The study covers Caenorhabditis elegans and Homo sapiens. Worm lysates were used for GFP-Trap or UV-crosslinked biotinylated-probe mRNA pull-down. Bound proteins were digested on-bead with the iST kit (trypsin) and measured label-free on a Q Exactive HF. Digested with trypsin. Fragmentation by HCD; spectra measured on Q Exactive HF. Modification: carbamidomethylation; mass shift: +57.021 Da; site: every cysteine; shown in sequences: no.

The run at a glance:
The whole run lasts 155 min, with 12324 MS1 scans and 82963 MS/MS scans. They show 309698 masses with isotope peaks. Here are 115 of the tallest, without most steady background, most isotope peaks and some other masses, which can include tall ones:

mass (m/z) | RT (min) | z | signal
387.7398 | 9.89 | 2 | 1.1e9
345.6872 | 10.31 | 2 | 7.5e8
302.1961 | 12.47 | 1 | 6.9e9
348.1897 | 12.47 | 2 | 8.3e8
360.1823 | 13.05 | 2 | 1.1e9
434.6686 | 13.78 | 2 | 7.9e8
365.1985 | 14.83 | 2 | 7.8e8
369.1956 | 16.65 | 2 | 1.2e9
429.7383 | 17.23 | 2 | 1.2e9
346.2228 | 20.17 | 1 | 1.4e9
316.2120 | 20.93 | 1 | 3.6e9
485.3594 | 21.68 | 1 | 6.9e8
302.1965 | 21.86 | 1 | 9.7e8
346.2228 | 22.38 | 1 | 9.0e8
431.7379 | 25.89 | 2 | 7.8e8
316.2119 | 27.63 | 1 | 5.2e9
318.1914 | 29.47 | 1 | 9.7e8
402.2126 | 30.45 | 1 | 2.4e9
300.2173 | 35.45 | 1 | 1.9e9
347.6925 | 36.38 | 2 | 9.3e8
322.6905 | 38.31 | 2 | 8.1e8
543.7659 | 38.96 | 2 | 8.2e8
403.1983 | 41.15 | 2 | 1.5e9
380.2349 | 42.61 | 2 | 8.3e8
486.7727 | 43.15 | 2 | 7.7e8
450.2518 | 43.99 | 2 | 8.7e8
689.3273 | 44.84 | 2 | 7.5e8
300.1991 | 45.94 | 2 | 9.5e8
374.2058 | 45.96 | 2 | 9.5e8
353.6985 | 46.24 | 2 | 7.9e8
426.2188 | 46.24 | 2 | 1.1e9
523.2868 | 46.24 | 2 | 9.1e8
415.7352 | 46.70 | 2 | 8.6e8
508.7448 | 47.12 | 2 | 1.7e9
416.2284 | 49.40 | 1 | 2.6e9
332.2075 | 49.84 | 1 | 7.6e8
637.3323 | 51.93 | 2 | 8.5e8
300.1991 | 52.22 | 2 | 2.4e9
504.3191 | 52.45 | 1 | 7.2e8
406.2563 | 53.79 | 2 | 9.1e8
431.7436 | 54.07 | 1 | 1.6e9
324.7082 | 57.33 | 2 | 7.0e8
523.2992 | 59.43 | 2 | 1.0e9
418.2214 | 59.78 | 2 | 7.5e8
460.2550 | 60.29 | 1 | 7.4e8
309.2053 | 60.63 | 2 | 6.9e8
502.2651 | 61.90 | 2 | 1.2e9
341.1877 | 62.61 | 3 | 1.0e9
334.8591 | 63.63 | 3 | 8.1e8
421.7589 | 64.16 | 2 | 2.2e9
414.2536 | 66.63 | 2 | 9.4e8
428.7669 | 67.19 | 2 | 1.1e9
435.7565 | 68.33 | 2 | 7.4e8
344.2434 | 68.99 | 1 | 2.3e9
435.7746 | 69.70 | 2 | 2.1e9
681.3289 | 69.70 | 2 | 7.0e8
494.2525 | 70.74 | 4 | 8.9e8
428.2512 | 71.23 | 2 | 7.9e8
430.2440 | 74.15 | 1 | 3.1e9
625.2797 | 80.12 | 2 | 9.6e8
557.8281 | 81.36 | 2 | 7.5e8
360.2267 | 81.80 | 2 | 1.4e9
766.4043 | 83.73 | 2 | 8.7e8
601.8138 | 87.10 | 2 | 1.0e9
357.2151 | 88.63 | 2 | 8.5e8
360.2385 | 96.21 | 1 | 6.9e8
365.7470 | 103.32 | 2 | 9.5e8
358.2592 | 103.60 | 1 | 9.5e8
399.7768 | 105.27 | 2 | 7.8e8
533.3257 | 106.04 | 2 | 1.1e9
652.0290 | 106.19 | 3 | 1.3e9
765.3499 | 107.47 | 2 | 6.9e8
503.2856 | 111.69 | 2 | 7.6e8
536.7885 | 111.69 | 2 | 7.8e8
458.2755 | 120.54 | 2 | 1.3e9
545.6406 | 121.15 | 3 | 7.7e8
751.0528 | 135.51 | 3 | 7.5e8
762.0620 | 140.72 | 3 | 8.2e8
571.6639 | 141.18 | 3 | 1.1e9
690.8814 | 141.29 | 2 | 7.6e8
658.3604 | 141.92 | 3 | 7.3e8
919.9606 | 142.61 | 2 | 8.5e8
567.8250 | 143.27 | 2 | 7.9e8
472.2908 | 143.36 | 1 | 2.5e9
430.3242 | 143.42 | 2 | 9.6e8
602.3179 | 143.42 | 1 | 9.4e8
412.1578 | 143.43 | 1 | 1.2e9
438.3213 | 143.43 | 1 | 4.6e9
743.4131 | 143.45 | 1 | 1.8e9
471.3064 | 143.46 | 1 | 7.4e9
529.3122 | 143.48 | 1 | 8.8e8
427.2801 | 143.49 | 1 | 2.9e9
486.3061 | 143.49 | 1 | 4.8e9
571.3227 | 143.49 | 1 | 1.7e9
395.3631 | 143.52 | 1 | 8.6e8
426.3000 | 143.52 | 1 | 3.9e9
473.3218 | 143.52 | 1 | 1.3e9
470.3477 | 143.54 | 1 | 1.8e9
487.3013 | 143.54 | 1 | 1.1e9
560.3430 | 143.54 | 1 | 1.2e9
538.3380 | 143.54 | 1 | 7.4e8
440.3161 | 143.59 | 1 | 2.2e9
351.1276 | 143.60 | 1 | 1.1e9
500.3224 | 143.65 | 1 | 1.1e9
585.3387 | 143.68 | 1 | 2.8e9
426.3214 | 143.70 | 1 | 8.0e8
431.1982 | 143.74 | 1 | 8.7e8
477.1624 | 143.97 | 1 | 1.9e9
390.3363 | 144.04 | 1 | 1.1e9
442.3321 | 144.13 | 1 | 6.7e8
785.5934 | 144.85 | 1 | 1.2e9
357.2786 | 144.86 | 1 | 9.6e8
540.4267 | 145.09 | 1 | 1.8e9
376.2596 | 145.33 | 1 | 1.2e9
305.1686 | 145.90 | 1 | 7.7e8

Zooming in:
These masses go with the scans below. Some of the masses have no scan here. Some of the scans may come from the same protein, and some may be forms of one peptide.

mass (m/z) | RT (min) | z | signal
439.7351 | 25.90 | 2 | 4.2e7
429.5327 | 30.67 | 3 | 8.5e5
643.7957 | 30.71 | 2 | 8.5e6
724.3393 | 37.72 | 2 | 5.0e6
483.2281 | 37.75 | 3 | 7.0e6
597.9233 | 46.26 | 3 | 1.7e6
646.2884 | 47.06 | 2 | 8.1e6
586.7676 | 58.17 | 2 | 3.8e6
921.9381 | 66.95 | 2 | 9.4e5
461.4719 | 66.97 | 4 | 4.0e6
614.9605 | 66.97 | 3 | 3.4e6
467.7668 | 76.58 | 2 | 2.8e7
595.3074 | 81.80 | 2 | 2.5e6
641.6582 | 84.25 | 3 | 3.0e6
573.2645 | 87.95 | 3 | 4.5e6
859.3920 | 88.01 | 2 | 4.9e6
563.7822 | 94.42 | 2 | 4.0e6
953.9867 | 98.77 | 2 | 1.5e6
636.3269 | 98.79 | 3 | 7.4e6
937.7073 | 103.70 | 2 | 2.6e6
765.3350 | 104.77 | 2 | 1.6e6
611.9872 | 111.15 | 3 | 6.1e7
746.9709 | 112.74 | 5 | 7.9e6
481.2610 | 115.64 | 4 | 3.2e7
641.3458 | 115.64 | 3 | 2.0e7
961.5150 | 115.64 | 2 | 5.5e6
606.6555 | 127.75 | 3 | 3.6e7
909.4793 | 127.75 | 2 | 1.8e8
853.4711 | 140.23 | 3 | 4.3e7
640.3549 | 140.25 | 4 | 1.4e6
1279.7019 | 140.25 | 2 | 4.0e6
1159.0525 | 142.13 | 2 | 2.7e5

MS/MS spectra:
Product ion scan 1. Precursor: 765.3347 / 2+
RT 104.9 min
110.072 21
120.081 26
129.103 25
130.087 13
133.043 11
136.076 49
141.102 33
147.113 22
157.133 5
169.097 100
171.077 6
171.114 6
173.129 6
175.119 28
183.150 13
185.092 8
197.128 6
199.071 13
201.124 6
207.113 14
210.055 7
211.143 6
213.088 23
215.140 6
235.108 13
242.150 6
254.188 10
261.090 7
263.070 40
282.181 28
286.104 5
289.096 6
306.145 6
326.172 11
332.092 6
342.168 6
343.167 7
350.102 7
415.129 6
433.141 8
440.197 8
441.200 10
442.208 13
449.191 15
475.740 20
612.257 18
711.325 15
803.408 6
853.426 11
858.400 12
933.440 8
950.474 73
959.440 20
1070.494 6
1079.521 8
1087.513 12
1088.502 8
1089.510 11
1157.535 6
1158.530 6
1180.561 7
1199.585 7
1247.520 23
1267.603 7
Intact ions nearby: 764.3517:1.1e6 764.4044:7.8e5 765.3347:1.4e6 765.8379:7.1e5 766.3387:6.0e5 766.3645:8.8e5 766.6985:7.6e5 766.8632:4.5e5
Top candidate: M(+15.99)DSTEPPFSEARF
Estimated probability: 0.90
From: Elongation factor 1-alpha (eef-1A.1, P53013)
Fragment matches: 120.081: immonium F; 199.071: b2-CH4SO; 263.070: b2; 286.104: b3-CH4SO; 332.092: b3-H2O; 350.102: b3; 433.141: b4-H2O; 475.740: y8(2+); 853.426: y7; 933.440: y8-NH3; 950.474: y8; 1079.521: y9; 1180.561: y10; 1267.603: y11

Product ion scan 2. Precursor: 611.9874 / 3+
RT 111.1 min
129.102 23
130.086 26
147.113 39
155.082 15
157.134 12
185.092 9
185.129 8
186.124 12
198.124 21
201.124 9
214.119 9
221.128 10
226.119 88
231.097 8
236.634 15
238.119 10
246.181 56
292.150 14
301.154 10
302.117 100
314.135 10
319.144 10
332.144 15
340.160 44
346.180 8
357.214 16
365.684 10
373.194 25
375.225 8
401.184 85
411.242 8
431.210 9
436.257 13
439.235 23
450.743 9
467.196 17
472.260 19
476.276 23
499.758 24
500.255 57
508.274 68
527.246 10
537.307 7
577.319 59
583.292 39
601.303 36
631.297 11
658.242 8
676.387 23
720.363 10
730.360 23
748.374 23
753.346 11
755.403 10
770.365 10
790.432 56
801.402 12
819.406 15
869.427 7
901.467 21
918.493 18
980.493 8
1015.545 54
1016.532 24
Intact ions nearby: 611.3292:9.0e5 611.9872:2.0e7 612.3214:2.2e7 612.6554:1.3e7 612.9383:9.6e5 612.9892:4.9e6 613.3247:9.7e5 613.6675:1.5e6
Top candidate: PGM(+15.99)VVTFAPQNVTTEVK
Estimated probability: 0.65
Alternatives: P(+15.99)GMVVTFAPQNVTTEVK, 0.35
From: Elongation factor 1-alpha (eef-1A.1, P53013)
Fragment matches for the leading candidate: 129.102: y1-H2O; 130.086: y1-NH3; 147.113: y1; 155.082: b2; 186.124: internal NV-CO; 198.124: internal PQ-CO; 201.124: internal VT; 214.119: internal NV; 226.119: internal PQ; 231.097: internal TE; 238.119: b3-CH4SO; 246.181: y2; 302.117: b3; 314.135: internal TTE-H2O; 332.144: internal TTE; 340.160: internal PQN; 346.180: internal M(+15.99)VV; 357.214: y3-H2O; 373.194: a4; 375.225: y3; 401.184: b4; 436.257: b5-CH4SO; 450.743: y8-H2O(2+); 472.260: a5; 476.276: y4; 499.758: y9-NH3(2+); 500.255: b5; 508.274: y9(2+); 537.307: b6-CH4SO; 577.319: y5; 583.292: b6-H2O; 601.303: b6; 676.387: y6; 730.360: b7-H2O; 748.374: b7; 790.432: y7; 801.402: b8-H2O; 819.406: b8; 901.467: y8-NH3; 918.493: y8; 1015.545: y9

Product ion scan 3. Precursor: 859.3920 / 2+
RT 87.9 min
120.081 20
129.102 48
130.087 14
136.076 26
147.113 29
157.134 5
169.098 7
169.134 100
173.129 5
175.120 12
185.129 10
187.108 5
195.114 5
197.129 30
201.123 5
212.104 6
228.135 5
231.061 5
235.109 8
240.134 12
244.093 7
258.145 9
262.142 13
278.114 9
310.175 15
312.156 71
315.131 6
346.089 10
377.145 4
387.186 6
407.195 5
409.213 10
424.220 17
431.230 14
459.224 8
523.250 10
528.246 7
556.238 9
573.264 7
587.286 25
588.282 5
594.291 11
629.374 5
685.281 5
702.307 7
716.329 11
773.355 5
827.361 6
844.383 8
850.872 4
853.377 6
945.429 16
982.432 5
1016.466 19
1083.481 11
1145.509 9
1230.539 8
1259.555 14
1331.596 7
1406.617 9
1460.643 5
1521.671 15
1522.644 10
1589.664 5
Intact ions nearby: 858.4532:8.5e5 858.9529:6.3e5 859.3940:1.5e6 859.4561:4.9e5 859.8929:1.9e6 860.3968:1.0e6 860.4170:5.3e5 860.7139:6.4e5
Top candidate: KEETFTECVANFDK
Estimated probability: 0.99
From: Alpha-soluble NSF attachment protein (snap-1, Q18921)
Fragment matches: 120.081: immonium F; 129.102: y1-H2O; 130.087: y1-NH3; 147.113: y1; 240.134: b2-H2O; 258.145: b2; 262.142: y2; 377.145: internal NFD; 387.186: b3; 409.213: y3; 523.250: y4; 594.291: y5; 850.872: precursor-NH3(2+); 853.377: y7; 982.432: y8; 1083.481: y9; 1230.539: y10; 1331.596: y11; 1460.643: y12; 1589.664: y13
Probably co-isolated: PVDFNEATQEYNYK [z=2] - 197.129: b2; 310.175: y2; 312.156: b3; 424.220: y3; 459.224: b4; 573.264: b5; 587.286: y4; 702.307: b6; 716.329: y5; 844.383: y6; 945.429: y7; 1016.466: y8; 1145.509: y9; 1259.555: y10; 1406.617: y11

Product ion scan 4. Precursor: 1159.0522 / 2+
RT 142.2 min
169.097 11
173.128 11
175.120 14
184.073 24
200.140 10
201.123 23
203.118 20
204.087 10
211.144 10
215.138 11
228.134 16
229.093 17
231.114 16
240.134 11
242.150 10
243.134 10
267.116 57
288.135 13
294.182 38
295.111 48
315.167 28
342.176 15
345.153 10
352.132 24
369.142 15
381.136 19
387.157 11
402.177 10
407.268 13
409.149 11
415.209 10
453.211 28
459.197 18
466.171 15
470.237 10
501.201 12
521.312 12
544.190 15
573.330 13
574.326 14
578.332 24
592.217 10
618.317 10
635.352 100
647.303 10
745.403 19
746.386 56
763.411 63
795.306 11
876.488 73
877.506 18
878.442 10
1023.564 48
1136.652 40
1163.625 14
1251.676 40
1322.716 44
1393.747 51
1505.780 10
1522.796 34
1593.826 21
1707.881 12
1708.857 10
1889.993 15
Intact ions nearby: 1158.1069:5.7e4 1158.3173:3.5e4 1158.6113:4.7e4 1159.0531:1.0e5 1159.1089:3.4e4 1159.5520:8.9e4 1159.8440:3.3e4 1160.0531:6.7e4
Top candidate: M(+15.99)FGGGGSNAEAADLFIQGGNLFK
Estimated probability: 0.99
From: Alpha-soluble NSF attachment protein (snap-1, Q18921)
Fragment matches: 200.140: internal NL-CO; 228.134: internal NL; 229.093: internal GGN; 231.114: b2-CH4SO; 242.150: internal IQ; 267.116: a2; 288.135: b3-CH4SO; 294.182: y2; 295.111: b2; 342.176: internal GGNL; 352.132: b3; 402.177: b5-CH4SO; 407.268: y3; 409.149: b4; 459.197: b6-CH4SO; 466.171: b5; 521.312: y4; 578.332: y5; 592.217: b7-H2O; 618.317: y6-NH3; 635.352: y6; 746.386: y7-NH3; 763.411: y7; 795.306: b9; 876.488: y8; 1023.564: y9; 1136.652: y10; 1251.676: y11; 1322.716: y12; 1393.747: y13; 1505.780: y14-NH3; 1522.796: y14; 1593.826: y15; 1707.881: y16

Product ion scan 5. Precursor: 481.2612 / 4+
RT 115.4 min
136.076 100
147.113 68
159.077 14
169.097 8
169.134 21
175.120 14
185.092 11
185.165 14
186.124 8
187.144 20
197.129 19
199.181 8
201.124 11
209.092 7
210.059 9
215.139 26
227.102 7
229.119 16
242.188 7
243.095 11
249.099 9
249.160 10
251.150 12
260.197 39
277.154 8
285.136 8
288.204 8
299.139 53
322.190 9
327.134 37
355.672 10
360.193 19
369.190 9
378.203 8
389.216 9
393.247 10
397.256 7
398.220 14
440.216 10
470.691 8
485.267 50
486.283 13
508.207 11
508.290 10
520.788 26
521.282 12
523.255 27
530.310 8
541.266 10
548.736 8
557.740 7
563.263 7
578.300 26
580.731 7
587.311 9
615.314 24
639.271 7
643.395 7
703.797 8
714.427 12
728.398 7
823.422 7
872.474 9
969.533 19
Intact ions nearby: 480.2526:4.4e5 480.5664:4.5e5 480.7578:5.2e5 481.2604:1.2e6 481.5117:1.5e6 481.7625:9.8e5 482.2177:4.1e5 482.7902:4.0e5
Top candidate: YYITIIDAPGHRDFIK
Estimated probability: 0.99
From: Elongation factor 1-alpha (eef-1A.1, P53013) (or a close relative)
Fragment matches: 136.076: immonium Y; 147.113: y1; 169.097: internal AP; 187.144: internal IT-CO; 197.129: internal IT-H2O; 201.124: internal ID-CO; 215.139: internal IT; 229.119: internal ID; 242.188: y2-H2O; 249.160: internal YI-CO; 260.197: y2; 277.154: internal YI; 299.139: a2; 327.134: b2; 360.193: internal YIT-H2O; 378.203: internal YIT; 440.216: b3; 485.267: y8(2+); 520.788: y9(2+); 523.255: b4-H2O; 541.266: b4; 578.300: y10(2+); 872.474: y7; 969.533: y8

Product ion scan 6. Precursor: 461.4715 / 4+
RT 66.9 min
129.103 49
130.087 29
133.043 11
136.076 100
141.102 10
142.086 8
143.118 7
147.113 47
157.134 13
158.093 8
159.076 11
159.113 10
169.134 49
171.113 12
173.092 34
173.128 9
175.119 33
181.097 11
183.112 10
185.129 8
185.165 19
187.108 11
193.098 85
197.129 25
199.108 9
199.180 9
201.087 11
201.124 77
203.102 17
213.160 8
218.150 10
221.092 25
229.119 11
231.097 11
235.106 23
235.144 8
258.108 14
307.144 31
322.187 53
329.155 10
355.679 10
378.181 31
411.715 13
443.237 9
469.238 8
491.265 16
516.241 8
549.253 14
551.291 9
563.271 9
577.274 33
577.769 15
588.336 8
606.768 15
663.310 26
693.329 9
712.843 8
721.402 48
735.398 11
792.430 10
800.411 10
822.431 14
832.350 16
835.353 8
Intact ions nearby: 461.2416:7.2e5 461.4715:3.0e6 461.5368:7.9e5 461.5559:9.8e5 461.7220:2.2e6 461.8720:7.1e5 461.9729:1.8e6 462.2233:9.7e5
Top candidate: GYTPVLDCHTAHIACK
Estimated probability: 0.99
From: Elongation factor 1-alpha (eef-1A.1, P53013)
Fragment matches: 129.103: y1-H2O; 130.087: y1-NH3; 133.043: immonium C(cam); 136.076: immonium Y; 147.113: y1; 193.098: a2; 221.092: b2; 307.144: y2; 322.187: internal AHI; 378.181: y3; 469.238: y8(2+); 491.265: y4; 549.253: y9(2+); 606.768: y10(2+); 663.310: y11(2+); 712.843: y12(2+); 800.411: y7

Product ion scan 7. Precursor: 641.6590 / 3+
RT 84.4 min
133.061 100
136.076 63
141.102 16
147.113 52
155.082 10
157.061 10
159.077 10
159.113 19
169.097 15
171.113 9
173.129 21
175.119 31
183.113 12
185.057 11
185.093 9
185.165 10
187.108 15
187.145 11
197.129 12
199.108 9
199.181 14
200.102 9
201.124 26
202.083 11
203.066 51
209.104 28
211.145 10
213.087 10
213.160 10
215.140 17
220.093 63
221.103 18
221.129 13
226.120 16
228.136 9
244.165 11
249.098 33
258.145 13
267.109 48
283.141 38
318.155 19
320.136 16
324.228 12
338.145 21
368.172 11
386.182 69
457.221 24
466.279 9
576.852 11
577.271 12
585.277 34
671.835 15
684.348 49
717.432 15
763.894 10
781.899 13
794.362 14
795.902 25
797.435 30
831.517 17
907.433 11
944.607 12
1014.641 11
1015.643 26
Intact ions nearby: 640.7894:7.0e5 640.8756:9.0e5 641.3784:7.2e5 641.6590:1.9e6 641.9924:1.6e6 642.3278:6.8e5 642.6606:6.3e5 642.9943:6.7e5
Top candidate: TFHAQVIIM(+15.99)NHPGQISN
Estimated probability: 0.50
Alternatives: TFHAQVIIMNHP(+15.99)GQISN, 0.45
From: Elongation factor 1-alpha (eef-1A.1, P53013)
Fragment matches for the leading candidate: 133.061: y1; 202.083: y2-H2O; 203.066: y2-NH3; 220.093: y2; 221.129: a2; 283.141: internal PGQ; 368.172: b3-H2O; 386.182: b3; 457.221: b4; 585.277: b5; 684.348: b6; 795.902: b14(2+); 797.435: b7

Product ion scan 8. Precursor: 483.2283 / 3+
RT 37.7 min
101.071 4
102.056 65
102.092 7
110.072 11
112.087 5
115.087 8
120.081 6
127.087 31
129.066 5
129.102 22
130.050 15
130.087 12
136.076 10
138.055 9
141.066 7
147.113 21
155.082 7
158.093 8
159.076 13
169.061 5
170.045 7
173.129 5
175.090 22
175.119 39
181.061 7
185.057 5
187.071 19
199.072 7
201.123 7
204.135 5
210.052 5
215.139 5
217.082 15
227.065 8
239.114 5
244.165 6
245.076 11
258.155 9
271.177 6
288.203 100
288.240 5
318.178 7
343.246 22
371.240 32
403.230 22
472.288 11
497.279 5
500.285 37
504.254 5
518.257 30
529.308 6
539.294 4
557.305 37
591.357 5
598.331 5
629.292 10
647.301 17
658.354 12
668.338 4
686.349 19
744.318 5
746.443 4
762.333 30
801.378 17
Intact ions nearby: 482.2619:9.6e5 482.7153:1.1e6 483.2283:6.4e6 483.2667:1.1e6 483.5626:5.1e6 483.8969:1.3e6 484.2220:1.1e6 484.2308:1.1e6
Top candidate: RTIEGEDEDDLR
Estimated probability: 0.99
From: Alpha-soluble NSF attachment protein (snap-1, Q18921)
Fragment matches: 102.056: immonium E; 112.087: immonium R-NH3; 158.093: y1-NH3; 159.076: internal EG-CO; 169.061: internal EG-H2O; 175.119: y1; 187.071: internal EG; 215.139: internal TI; 217.082: internal ED-CO; 227.065: internal ED-H2O; 245.076: internal ED; 258.155: b2; 271.177: y2-NH3; 288.203: y2; 343.246: a3; 371.240: b3; 403.230: y3; 472.288: a4; 500.285: b4; 518.257: y4; 529.308: a5; 539.294: b5-H2O; 557.305: b5; 629.292: y5-H2O; 647.301: y5; 658.354: a6; 668.338: b6-H2O; 686.349: b6; 744.318: y6-H2O; 762.333: y6; 801.378: b7

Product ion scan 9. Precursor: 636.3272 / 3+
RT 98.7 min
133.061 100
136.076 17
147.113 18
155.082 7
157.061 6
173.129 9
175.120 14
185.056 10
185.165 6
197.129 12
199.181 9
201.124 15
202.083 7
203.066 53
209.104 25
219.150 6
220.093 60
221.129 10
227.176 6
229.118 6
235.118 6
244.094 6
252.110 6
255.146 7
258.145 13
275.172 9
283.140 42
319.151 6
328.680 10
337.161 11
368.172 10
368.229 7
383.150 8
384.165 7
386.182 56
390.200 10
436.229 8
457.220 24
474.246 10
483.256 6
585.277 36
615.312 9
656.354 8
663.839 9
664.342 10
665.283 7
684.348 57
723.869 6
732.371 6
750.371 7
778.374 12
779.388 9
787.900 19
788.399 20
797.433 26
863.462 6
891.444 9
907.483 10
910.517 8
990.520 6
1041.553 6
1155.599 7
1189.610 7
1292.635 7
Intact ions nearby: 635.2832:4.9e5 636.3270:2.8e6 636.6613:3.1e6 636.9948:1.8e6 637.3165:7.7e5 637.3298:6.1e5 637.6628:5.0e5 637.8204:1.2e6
Top candidate: TFHAQVIIMNHPGQISN
Estimated probability: 0.99
From: Elongation factor 1-alpha (eef-1A.1, P53013)
Fragment matches: 133.061: y1; 155.082: internal PG; 173.129: internal IS-CO; 199.181: internal II-CO; 201.124: internal IS; 202.083: y2-H2O; 203.066: y2-NH3; 209.104: internal HA; 220.093: y2; 221.129: a2; 227.176: internal II; 235.118: internal HP; 252.110: internal NH; 283.140: internal PGQ; 337.161: internal HAQ; 368.172: b3-H2O; 383.150: internal MNH; 386.182: b3; 436.229: internal HAQV; 457.220: b4; 483.256: internal PGQIS; 585.277: b5; 615.312: y6; 656.354: a6; 684.348: b6; 723.869: b13(2+); 779.388: b14-NH3(2+); 787.900: b14(2+); 788.399: b14(2+)+i; 797.433: b7; 910.517: b8; 1041.553: b9; 1155.599: b10

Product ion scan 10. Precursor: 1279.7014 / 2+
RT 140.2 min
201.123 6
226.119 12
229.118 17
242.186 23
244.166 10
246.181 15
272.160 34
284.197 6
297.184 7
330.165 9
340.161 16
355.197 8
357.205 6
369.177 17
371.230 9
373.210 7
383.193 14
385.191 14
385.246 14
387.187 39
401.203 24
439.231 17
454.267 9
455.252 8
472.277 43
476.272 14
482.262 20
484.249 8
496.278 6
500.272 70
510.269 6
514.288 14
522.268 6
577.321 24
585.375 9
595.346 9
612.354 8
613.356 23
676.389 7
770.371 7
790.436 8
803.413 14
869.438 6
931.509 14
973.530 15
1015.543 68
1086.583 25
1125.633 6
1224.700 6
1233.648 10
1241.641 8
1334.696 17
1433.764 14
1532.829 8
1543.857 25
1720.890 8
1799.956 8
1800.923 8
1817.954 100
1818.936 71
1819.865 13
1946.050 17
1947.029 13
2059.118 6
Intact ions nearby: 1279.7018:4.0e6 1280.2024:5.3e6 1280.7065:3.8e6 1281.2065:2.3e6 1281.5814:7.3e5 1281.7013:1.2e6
Top candidate: VETGIIKPGMVVTFAPQNVTTEVK
Estimated probability: 0.99
From: Elongation factor 1-alpha (eef-1A.1, P53013)
Fragment matches: 201.123: a2; 226.119: internal PQ; 229.118: b2; 242.186: internal IK; 246.181: y2; 272.160: internal TGI; 284.197: internal GII; 330.165: b3; 340.161: internal PQN; 369.177: b4-H2O; 385.191: internal PGMV; 385.246: internal TGII; 387.187: b4; 401.203: internal ETGI; 439.231: internal PQNV; 472.277: a5; 476.272: y4; 482.262: b5-H2O; 500.272: b5; 577.321: y5; 595.346: b6-H2O; 613.356: b6; 676.389: y6; 790.436: y7; 973.530: y18(2+); 1015.543: y9; 1086.583: y10; 1125.633: b11; 1224.700: b12; 1233.648: y11; 1334.696: y12; 1433.764: y13; 1532.829: y14; 1543.857: b15; 1720.890: y16; 1799.956: y17-H2O; 1800.923: y17-NH3; 1817.954: y17; 1946.050: y18; 2059.118: y19

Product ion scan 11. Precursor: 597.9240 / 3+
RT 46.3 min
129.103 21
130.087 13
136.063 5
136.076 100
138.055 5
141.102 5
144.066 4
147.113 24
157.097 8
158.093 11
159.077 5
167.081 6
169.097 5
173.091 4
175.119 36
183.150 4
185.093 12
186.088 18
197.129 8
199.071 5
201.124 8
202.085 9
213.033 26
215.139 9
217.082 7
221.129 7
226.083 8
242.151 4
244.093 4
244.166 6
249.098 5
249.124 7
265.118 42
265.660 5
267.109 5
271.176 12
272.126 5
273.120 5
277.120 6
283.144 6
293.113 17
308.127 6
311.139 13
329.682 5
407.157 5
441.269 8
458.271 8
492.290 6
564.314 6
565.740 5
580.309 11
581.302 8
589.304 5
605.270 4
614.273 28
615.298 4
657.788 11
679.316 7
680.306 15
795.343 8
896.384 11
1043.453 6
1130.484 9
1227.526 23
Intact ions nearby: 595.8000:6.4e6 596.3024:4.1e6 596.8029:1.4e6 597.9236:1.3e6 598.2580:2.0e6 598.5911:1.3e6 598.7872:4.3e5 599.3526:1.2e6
Top candidate: YENASPSFTDSR(+0.98)ECK
Estimated probability: 0.45
From: Alpha-soluble NSF attachment protein (snap-1, Q18921), if the peptide is right
Fragment matches: 129.103: y1-H2O; 130.087: y1-NH3; 136.076: immonium Y; 147.113: y1; 157.097: internal SP-CO; 158.093: internal NA-CO; 159.077: internal AS; 167.081: internal SP-H2O; 185.093: internal SP; 186.088: internal NA; 199.071: internal TD-H2O; 217.082: internal TD; 221.129: internal FT-CO; 226.083: internal EN-H2O; 244.093: internal EN; 249.124: internal FT; 265.118: a2; 272.126: internal SPS; 273.120: internal NAS; 293.113: b2; 407.157: b3; 565.740: y9(2+); 605.270: y10-H2O(2+); 614.273: y10(2+); 657.788: y11(2+); 680.306: y5; 795.343: y6; 896.384: b8; 1043.453: y8; 1130.484: y9; 1227.526: y10

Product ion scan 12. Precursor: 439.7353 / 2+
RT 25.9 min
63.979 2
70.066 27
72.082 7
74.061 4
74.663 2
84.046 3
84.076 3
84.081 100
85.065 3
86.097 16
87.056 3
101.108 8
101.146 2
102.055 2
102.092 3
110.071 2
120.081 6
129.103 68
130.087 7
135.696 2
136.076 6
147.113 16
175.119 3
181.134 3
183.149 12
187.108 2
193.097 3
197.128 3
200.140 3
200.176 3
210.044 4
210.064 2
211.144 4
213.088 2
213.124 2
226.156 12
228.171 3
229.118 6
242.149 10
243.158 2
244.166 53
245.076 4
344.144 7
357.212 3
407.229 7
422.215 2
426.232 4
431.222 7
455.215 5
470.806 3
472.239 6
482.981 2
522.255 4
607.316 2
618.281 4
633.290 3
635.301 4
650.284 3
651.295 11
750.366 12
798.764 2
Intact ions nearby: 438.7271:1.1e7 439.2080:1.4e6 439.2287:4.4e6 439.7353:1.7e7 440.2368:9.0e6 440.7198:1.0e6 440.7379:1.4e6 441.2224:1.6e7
Top candidate: unidentified

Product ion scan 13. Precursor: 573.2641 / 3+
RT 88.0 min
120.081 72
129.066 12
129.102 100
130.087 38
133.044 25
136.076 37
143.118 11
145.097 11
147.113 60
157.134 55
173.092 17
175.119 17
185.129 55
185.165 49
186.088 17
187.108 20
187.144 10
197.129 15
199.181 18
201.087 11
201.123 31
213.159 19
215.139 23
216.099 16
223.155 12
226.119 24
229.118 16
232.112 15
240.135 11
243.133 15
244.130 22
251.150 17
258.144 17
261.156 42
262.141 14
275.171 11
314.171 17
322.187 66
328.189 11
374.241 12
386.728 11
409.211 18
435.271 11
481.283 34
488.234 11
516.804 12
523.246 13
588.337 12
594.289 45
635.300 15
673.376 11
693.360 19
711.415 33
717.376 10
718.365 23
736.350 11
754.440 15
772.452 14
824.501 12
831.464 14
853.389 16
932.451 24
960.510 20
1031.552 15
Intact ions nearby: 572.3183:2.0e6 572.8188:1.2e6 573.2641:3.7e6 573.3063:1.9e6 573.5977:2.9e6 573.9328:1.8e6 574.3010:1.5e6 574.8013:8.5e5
Same neutral mass as scan 3, in a different charge state and at about the same time. Recurring here: that scan's b2, y1, y2, y3, y4, y5 and y7.
Top candidate: KEETFTECVANFDK
Estimated probability: 0.99
From: Alpha-soluble NSF attachment protein (snap-1, Q18921)
Fragment matches: 120.081: immonium F; 129.102: y1-H2O; 130.087: y1-NH3; 133.044: immonium C(cam); 147.113: y1; 240.135: b2-H2O; 244.130: y2-H2O; 258.144: b2; 262.141: y2; 409.211: y3; 488.234: b4; 523.246: y4; 594.289: y5; 635.300: b5; 693.360: y6; 736.350: b6; 853.389: y7

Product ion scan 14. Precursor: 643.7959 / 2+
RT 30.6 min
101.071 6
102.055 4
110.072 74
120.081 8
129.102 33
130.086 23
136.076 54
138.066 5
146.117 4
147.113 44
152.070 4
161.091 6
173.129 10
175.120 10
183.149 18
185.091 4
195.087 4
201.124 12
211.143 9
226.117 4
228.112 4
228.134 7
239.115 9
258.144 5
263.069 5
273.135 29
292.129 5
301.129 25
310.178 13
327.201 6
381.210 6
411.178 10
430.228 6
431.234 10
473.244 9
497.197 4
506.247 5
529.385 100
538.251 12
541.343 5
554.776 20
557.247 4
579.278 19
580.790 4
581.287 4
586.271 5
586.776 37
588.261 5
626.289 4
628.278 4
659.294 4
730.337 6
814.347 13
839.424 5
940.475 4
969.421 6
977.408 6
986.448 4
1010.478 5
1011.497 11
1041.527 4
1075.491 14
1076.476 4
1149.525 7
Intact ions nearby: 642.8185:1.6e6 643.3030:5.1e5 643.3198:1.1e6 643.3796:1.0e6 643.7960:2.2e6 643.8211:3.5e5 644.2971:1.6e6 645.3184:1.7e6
Top candidate: HYQQAADYYK
Estimated probability: 0.99
From: Alpha-soluble NSF attachment protein (snap-1, Q18921)
Fragment matches: 101.071: immonium Q; 110.072: immonium H; 129.102: y1-H2O; 130.086: y1-NH3; 136.076: immonium Y; 147.113: y1; 273.135: a2; 292.129: internal YQ; 301.129: b2; 310.178: y2; 411.178: b3-H2O; 473.244: y3; 557.247: b4; 588.261: y4; 628.278: b5; 659.294: y5; 730.337: y6; 814.347: b7; 969.421: y8-NH3; 977.408: b8; 986.448: y8; 1149.525: y9

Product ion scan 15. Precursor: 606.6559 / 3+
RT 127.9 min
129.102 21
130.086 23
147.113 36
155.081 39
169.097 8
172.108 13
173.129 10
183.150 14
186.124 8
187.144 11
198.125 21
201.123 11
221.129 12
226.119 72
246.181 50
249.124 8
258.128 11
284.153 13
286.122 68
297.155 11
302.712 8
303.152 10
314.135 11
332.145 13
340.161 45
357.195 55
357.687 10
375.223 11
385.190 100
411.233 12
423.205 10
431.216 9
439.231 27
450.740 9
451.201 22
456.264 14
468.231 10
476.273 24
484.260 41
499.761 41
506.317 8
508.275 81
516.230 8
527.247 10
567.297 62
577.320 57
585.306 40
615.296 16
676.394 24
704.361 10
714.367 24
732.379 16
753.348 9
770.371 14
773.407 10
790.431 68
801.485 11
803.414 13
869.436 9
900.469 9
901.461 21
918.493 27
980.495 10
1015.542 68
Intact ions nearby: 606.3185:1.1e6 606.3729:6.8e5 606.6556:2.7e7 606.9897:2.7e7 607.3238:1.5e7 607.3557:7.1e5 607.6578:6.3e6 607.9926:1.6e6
Compared with scan 10, the neutral mass is about 740.44 Da lighter. Recurring here: scan 10's y2, y4, y5, y6, y7 and y9. Shifted by that mass: that scan's b11 to 385.190 (b4 here), b12 to 484.260 (b5 here), b15 to 803.414 (b8 here).
Top candidate: PGMVVTFAPQNVTTEVK
Estimated probability: 0.99
From: Elongation factor 1-alpha (eef-1A.1, P53013)
Fragment matches: 129.102: y1-H2O; 130.086: y1-NH3; 147.113: y1; 155.081: b2; 169.097: internal AP; 173.129: internal VT-CO; 198.125: internal PQ-CO; 201.123: internal VT; 221.129: internal TF-CO; 226.119: internal PQ; 246.181: y2; 249.124: internal TF; 258.128: a3; 286.122: b3; 297.155: internal APQ; 314.135: internal TTE-H2O; 332.145: internal TTE; 340.161: internal PQN; 357.195: a4; 375.223: y3; 385.190: b4; 431.216: internal VTTE; 439.231: internal PQNV; 450.740: y8-H2O(2+); 456.264: a5; 476.273: y4; 484.260: b5; 499.761: y9-NH3(2+); 508.275: y9(2+); 567.297: b6-H2O; 577.320: y5; 585.306: b6; 676.394: y6; 714.367: b7-H2O; 732.379: b7; 773.407: y7-NH3; 790.431: y7; 803.414: b8; 900.469: b9; 901.461: y8-NH3; 918.493: y8; 1015.542: y9

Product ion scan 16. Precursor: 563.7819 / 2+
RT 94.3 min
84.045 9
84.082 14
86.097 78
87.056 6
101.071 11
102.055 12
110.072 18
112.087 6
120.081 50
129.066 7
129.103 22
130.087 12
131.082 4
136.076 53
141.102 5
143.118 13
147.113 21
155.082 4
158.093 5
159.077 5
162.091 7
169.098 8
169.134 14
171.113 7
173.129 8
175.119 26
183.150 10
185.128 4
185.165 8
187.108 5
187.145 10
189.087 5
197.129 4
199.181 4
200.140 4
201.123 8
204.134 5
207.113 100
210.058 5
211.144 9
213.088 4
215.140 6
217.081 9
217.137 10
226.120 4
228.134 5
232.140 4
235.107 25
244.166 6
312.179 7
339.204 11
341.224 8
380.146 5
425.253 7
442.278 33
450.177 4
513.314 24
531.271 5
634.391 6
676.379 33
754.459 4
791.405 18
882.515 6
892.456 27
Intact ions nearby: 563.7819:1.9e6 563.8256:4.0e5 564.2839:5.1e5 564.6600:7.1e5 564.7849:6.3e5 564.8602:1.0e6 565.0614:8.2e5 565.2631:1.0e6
Top candidate: SFTDYAPLGR
Estimated probability: 0.99
From: Elongation factor 1-alpha (eef-1A.1, P53013)
Fragment matches: 86.097: immonium L/I; 112.087: immonium R-NH3; 120.081: immonium F; 136.076: immonium Y; 141.102: internal AP-CO; 143.118: internal LG-CO; 158.093: y1-NH3; 169.098: internal AP; 171.113: internal LG; 175.119: y1; 183.150: internal PL-CO; 189.087: internal TD-CO; 207.113: a2; 211.144: internal PL; 217.081: internal TD; 232.140: y2; 235.107: b2; 339.204: internal APLG; 380.146: internal TDY; 425.253: y4-NH3; 442.278: y4; 513.314: y5; 676.379: y6; 791.405: y7; 892.456: y8

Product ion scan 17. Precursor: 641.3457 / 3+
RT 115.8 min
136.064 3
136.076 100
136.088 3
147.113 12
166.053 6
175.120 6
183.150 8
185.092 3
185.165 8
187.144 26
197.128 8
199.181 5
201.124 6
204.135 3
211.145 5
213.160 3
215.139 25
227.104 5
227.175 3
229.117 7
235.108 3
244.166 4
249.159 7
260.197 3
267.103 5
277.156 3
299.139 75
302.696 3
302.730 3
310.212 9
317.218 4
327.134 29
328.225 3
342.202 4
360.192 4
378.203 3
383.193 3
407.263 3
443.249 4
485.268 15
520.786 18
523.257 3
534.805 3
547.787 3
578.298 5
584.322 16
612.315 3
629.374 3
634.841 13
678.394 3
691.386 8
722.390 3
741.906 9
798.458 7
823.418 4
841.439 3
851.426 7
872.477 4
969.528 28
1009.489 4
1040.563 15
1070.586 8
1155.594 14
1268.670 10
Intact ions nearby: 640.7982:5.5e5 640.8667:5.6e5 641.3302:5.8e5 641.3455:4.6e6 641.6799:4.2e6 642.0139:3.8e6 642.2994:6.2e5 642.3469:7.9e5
The same neutral mass as scan 5, in a different charge state and at about the same time. The peaks in common include scan 5's b2, y1, y2, y7, y8, y8(2+), y9(2+) and y10(2+).
Top candidate: YYITIIDAPGHRDFIK
Estimated probability: 0.99
From: Elongation factor 1-alpha (eef-1A.1, P53013) (or a close relative)
Fragment matches: 136.076: immonium Y; 147.113: y1; 187.144: internal IT-CO; 197.128: internal IT-H2O; 199.181: internal II-CO; 201.124: internal ID-CO; 204.135: y3(2+); 215.139: internal IT; 227.175: internal II; 229.117: internal ID; 249.159: internal YI-CO; 260.197: y2; 277.156: internal YI; 299.139: a2; 310.212: internal ITI-H2O; 327.134: b2; 328.225: internal ITI; 342.202: internal IID; 360.192: internal YIT-H2O; 378.203: internal YIT; 407.263: y3; 443.249: internal TIID; 485.268: y8(2+); 520.786: y9(2+); 523.257: b4-H2O; 578.298: y10(2+); 634.841: y11(2+); 678.394: y5; 691.386: y12(2+); 741.906: y13(2+); 798.458: y14(2+); 872.477: y7; 969.528: y8; 1040.563: y9; 1155.594: y10; 1268.670: y11

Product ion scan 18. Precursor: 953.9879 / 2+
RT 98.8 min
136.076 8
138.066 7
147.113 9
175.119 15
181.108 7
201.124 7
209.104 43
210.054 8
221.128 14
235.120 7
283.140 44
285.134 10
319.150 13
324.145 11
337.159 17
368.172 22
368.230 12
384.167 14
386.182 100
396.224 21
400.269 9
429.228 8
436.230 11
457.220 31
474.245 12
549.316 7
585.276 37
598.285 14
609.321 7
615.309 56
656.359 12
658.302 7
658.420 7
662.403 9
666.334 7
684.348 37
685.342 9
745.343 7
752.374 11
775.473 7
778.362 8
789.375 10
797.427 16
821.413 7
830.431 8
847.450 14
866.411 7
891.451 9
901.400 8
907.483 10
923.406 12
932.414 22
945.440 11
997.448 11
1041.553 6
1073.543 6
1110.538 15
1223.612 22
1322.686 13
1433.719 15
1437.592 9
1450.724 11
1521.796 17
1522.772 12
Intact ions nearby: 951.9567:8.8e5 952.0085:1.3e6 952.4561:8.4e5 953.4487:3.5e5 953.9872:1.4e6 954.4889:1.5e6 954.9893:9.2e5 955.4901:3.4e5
Same neutral mass as scan 9, in a different charge state and at about the same time. Shared peaks include that scan's b3, b4, b5, b6, b7, b9 and y6.
Top candidate: TFHAQVIIMNHPGQISN
Estimated probability: 0.99
From: Elongation factor 1-alpha (eef-1A.1, P53013)
Fragment matches: 181.108: internal HA-CO; 201.124: internal IS; 209.104: internal HA; 221.128: a2; 235.120: internal HP; 283.140: internal PGQ; 285.134: internal FH; 337.159: internal HAQ; 368.172: b3-H2O; 386.182: b3; 396.224: internal PGQI; 436.230: internal HAQV; 457.220: b4; 585.276: b5; 598.285: y6-NH3; 615.309: y6; 666.334: b6-H2O; 684.348: b6; 752.374: y7; 797.427: b7; 821.413: y15-NH3(2+); 866.411: y8; 997.448: y9; 1041.553: b9; 1110.538: y10; 1223.612: y11; 1322.686: y12; 1433.719: y13-NH3; 1521.796: y14

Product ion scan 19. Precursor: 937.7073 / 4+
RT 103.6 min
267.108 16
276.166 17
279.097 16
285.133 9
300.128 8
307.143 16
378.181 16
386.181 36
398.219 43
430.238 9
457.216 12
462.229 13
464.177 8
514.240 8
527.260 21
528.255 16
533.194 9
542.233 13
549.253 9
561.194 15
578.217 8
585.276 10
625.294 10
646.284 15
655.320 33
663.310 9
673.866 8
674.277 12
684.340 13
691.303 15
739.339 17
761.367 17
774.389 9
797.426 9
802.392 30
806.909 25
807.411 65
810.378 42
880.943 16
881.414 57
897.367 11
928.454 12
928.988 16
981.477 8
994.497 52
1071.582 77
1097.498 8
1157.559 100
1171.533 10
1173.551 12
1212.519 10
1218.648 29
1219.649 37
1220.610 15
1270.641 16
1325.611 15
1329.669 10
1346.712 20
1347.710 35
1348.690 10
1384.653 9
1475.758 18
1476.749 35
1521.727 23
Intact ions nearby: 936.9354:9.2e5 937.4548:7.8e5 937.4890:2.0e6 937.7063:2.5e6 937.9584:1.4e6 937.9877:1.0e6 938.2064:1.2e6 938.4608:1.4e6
Top candidate: TFHAQVIIM(+15.99)NHPGQISNGYTPVLDCHTAHIACK isolated at M+1
Estimated probability: 0.40
Alternatives: TFHAQVIIMNHP(+15.99)GQISNGYTPVLDCHTAHIACK isolated at M+1, 0.35; TFHAQVIIM(+15.99)N(+0.98)HPGQISNGYTPVLDCHTAHIACK, 0.15
From: Elongation factor 1-alpha (eef-1A.1, P53013)
Fragment matches for the leading candidate: 307.143: y2; 378.181: y3; 386.181: b3; 457.216: b4; 549.253: y9(2+); 585.276: b5; 663.310: y11(2+); 684.340: b6; 761.367: y13(2+); 797.426: b7; 981.477: b18(2+); 1097.498: y9; 1171.533: y21(2+); 1212.519: y10; 1325.611: y11; 1521.727: y13

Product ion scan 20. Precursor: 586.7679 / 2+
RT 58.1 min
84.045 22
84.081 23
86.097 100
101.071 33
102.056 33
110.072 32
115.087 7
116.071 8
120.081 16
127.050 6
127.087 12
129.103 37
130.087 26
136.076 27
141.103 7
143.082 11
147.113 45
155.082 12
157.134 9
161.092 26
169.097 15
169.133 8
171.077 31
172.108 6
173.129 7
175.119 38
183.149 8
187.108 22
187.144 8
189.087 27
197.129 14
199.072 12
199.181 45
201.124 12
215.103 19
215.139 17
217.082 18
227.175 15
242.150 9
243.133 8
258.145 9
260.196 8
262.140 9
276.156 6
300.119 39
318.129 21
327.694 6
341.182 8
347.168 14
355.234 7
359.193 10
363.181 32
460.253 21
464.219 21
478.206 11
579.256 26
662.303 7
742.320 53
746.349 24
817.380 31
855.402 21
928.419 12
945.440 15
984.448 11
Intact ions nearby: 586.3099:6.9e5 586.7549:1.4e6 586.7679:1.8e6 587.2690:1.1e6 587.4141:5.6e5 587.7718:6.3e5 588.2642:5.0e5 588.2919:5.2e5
Top candidate: TSEIYTDMGR
Estimated probability: 0.99
From: Alpha-soluble NSF attachment protein (snap-1, Q18921)
Fragment matches: 84.045: immonium E-H2O; 86.097: immonium L/I; 102.056: immonium E; 136.076: immonium Y; 161.092: a2; 171.077: b2-H2O; 175.119: y1; 189.087: b2; 300.119: b3-H2O; 318.129: b3; 363.181: y3; 478.206: y4; 579.256: y5; 742.320: y6; 855.402: y7; 984.448: y8

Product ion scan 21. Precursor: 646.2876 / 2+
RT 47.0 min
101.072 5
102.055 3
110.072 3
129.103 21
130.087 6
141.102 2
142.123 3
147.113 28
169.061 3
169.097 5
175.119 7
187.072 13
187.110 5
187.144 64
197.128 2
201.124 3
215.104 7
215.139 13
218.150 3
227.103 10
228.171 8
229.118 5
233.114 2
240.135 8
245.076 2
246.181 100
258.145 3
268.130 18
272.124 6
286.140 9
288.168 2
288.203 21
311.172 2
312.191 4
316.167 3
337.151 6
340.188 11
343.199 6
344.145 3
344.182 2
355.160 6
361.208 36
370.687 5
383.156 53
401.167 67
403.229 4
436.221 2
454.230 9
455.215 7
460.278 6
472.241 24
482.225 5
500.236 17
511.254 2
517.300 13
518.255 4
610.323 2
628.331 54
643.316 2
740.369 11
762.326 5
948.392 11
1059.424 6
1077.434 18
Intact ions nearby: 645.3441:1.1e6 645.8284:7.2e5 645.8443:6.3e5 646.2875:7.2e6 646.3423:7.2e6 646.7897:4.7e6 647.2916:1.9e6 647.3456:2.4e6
Relative to scan 8, this peptide measures about 156.10 Da lighter. The peaks in common include that scan's y1, y2, y3, y4 and y6. Moved by the same mass: scan 8's b3 to 215.139 (b2 here), b4 to 344.182 (b3 here).
Top candidate: TIEGEDEDDLR
Estimated probability: 0.99
From: Alpha-soluble NSF attachment protein (snap-1, Q18921)
Fragment matches: 102.055: immonium E; 175.119: y1; 187.144: a2; 197.128: b2-H2O; 215.139: b2; 288.203: y2; 344.182: b3; 403.229: y3; 518.255: y4; 762.326: y6; 948.392: y8; 1059.424: y9-H2O; 1077.434: y9

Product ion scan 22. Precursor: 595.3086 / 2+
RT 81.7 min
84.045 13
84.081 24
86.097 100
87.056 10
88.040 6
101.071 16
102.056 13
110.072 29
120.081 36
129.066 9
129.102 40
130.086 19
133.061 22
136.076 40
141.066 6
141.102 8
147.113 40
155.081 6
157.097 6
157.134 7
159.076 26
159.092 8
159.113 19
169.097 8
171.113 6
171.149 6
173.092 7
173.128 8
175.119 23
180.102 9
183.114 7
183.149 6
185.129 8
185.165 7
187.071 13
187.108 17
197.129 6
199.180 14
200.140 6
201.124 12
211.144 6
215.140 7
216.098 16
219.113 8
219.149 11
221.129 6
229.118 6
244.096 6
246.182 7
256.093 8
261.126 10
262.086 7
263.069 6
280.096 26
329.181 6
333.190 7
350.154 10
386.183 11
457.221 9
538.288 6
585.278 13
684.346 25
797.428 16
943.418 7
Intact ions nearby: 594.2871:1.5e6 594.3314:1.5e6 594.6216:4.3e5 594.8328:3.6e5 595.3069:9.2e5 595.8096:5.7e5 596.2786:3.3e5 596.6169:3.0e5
Compared with scan 9, the neutral mass is about 717.36 Da lighter. Shared peaks include that scan's b3, b4, b5, b6, b7 and y1.
Top candidate: TFHAQVIIM(+15.99)N
Estimated probability: 0.99
From: Elongation factor 1-alpha (eef-1A.1, P53013)
Fragment matches: 84.045: immonium Q-NH3; 86.097: immonium L/I; 87.056: immonium N; 101.071: immonium Q; 110.072: immonium H; 120.081: immonium F; 133.061: y1; 216.098: y2-CH4SO; 221.129: a2; 262.086: y2-H2O; 263.069: y2-NH3; 280.096: y2; 329.181: y3-CH4SO; 386.183: b3; 457.221: b4; 585.278: b5; 684.346: b6; 797.428: b7

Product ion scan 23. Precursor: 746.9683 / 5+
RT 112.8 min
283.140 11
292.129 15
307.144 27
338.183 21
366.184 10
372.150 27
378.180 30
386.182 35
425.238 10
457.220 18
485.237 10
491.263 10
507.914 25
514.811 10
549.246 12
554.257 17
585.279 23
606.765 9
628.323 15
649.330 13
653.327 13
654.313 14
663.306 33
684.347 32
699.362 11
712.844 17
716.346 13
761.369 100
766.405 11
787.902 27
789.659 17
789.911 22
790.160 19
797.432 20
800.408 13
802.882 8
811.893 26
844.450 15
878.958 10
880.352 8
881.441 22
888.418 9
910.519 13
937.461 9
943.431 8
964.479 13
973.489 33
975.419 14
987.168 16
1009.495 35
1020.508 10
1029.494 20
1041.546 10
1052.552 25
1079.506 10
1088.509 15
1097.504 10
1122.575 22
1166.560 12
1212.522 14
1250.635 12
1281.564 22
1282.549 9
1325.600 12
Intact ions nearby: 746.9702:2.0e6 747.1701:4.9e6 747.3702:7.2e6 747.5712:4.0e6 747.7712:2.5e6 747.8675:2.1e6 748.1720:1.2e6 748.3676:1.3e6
Relative to scan 18, the neutral mass is about 1823.84 Da heavier. The peaks in common include that scan's b3, b4, b5, b6, b7 and b9.
Top candidate: TFHAQVIIMNHPGQISNGYTPVLDCHTAHIACK
Estimated probability: 0.99
From: Elongation factor 1-alpha (eef-1A.1, P53013)
Fragment matches: 283.140: internal PGQ; 307.144: y2; 378.180: y3; 386.182: b3; 425.238: internal PVLD; 457.220: b4; 491.263: y4; 507.914: y13(3+); 549.246: y9(2+); 585.279: b5; 606.765: y10(2+); 628.323: y5; 649.330: b18(3+); 663.306: y11(2+); 684.347: b6; 699.362: y6; 712.844: y12(2+); 761.369: y13(2+); 787.902: b14(2+); 797.432: b7; 800.408: y7; 802.882: y14-H2O(2+); 811.893: y14(2+); 844.450: b15(2+); 878.958: b16-H2O(2+); 910.519: b8; 937.461: y8; 964.479: b18-H2O(2+); 973.489: b18(2+); 1041.546: b9; 1097.504: y9; 1212.522: y10; 1325.600: y11

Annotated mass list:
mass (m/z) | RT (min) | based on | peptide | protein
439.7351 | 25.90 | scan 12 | unassigned | -
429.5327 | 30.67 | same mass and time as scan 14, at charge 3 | HYQQAADYYK | snap-1
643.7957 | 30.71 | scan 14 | HYQQAADYYK | snap-1
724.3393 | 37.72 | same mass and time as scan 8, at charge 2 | RTIEGEDEDDLR | snap-1
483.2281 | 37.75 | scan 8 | RTIEGEDEDDLR | snap-1
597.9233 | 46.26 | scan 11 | YENASPSFTDSR(+0.98)ECK (only a guess) | snap-1, if the peptide is right
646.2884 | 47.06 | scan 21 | TIEGEDEDDLR | snap-1
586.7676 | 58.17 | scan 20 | TSEIYTDMGR | snap-1
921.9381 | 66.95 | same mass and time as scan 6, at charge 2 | GYTPVLDCHTAHIACK | eef-1A.1
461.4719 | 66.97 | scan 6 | GYTPVLDCHTAHIACK | eef-1A.1
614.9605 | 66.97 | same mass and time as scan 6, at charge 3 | GYTPVLDCHTAHIACK | eef-1A.1
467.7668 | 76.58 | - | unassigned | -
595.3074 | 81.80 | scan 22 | TFHAQVIIM(+15.99)N | eef-1A.1
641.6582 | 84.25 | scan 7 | TFHAQVIIM(+15.99)NHPGQISN (site uncertain) | eef-1A.1
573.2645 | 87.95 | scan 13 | KEETFTECVANFDK | snap-1
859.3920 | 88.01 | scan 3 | KEETFTECVANFDK | snap-1
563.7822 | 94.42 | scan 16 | SFTDYAPLGR | eef-1A.1
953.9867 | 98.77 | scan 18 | TFHAQVIIMNHPGQISN | eef-1A.1
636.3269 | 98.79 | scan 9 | TFHAQVIIMNHPGQISN | eef-1A.1
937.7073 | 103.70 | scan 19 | TFHAQVIIM(+15.99)NHPGQISNGYTPVLDCHTAHIACK isolated at M+1 (modification uncertain) | eef-1A.1
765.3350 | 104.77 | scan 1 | M(+15.99)DSTEPPFSEARF | eef-1A.1
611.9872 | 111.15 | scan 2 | PGM(+15.99)VVTFAPQNVTTEVK (site uncertain) | eef-1A.1
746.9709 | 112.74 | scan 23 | TFHAQVIIMNHPGQISNGYTPVLDCHTAHIACK | eef-1A.1
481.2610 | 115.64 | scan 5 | YYITIIDAPGHRDFIK | eef-1A.1 (or a close relative)
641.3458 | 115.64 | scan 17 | YYITIIDAPGHRDFIK | eef-1A.1 (or a close relative)
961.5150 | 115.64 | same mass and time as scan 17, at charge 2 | YYITIIDAPGHRDFIK | eef-1A.1 (or a close relative)
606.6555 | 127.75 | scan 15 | PGMVVTFAPQNVTTEVK | eef-1A.1
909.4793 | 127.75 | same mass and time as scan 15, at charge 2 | PGMVVTFAPQNVTTEVK | eef-1A.1
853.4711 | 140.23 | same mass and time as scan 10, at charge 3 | VETGIIKPGMVVTFAPQNVTTEVK | eef-1A.1
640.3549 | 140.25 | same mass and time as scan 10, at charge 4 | VETGIIKPGMVVTFAPQNVTTEVK | eef-1A.1
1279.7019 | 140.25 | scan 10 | VETGIIKPGMVVTFAPQNVTTEVK | eef-1A.1
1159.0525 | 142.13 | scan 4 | M(+15.99)FGGGGSNAEAADLFIQGGNLFK | snap-1

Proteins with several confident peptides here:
- Scans 1, 2, 5, 6, 7, 9, 10, 15, 16, 17, 18, 19, 22 and 23: 9 peptides of Elongation factor 1-alpha (eef-1A.1, P53013). These scans cover residues 85-100, 155-167, 267-290, 339-371 and 414-423 of its 463 residues. 1 of the peptides could also come from a close relative.
- Scans 3, 4, 8, 13, 14, 20 and 21: 6 peptides of Alpha-soluble NSF attachment protein (snap-1, Q18921). These scans cover residues 29-51, 106-115, 143-152, 254-267 and 284-295 of its 295 residues. Scan 11 may belong here too.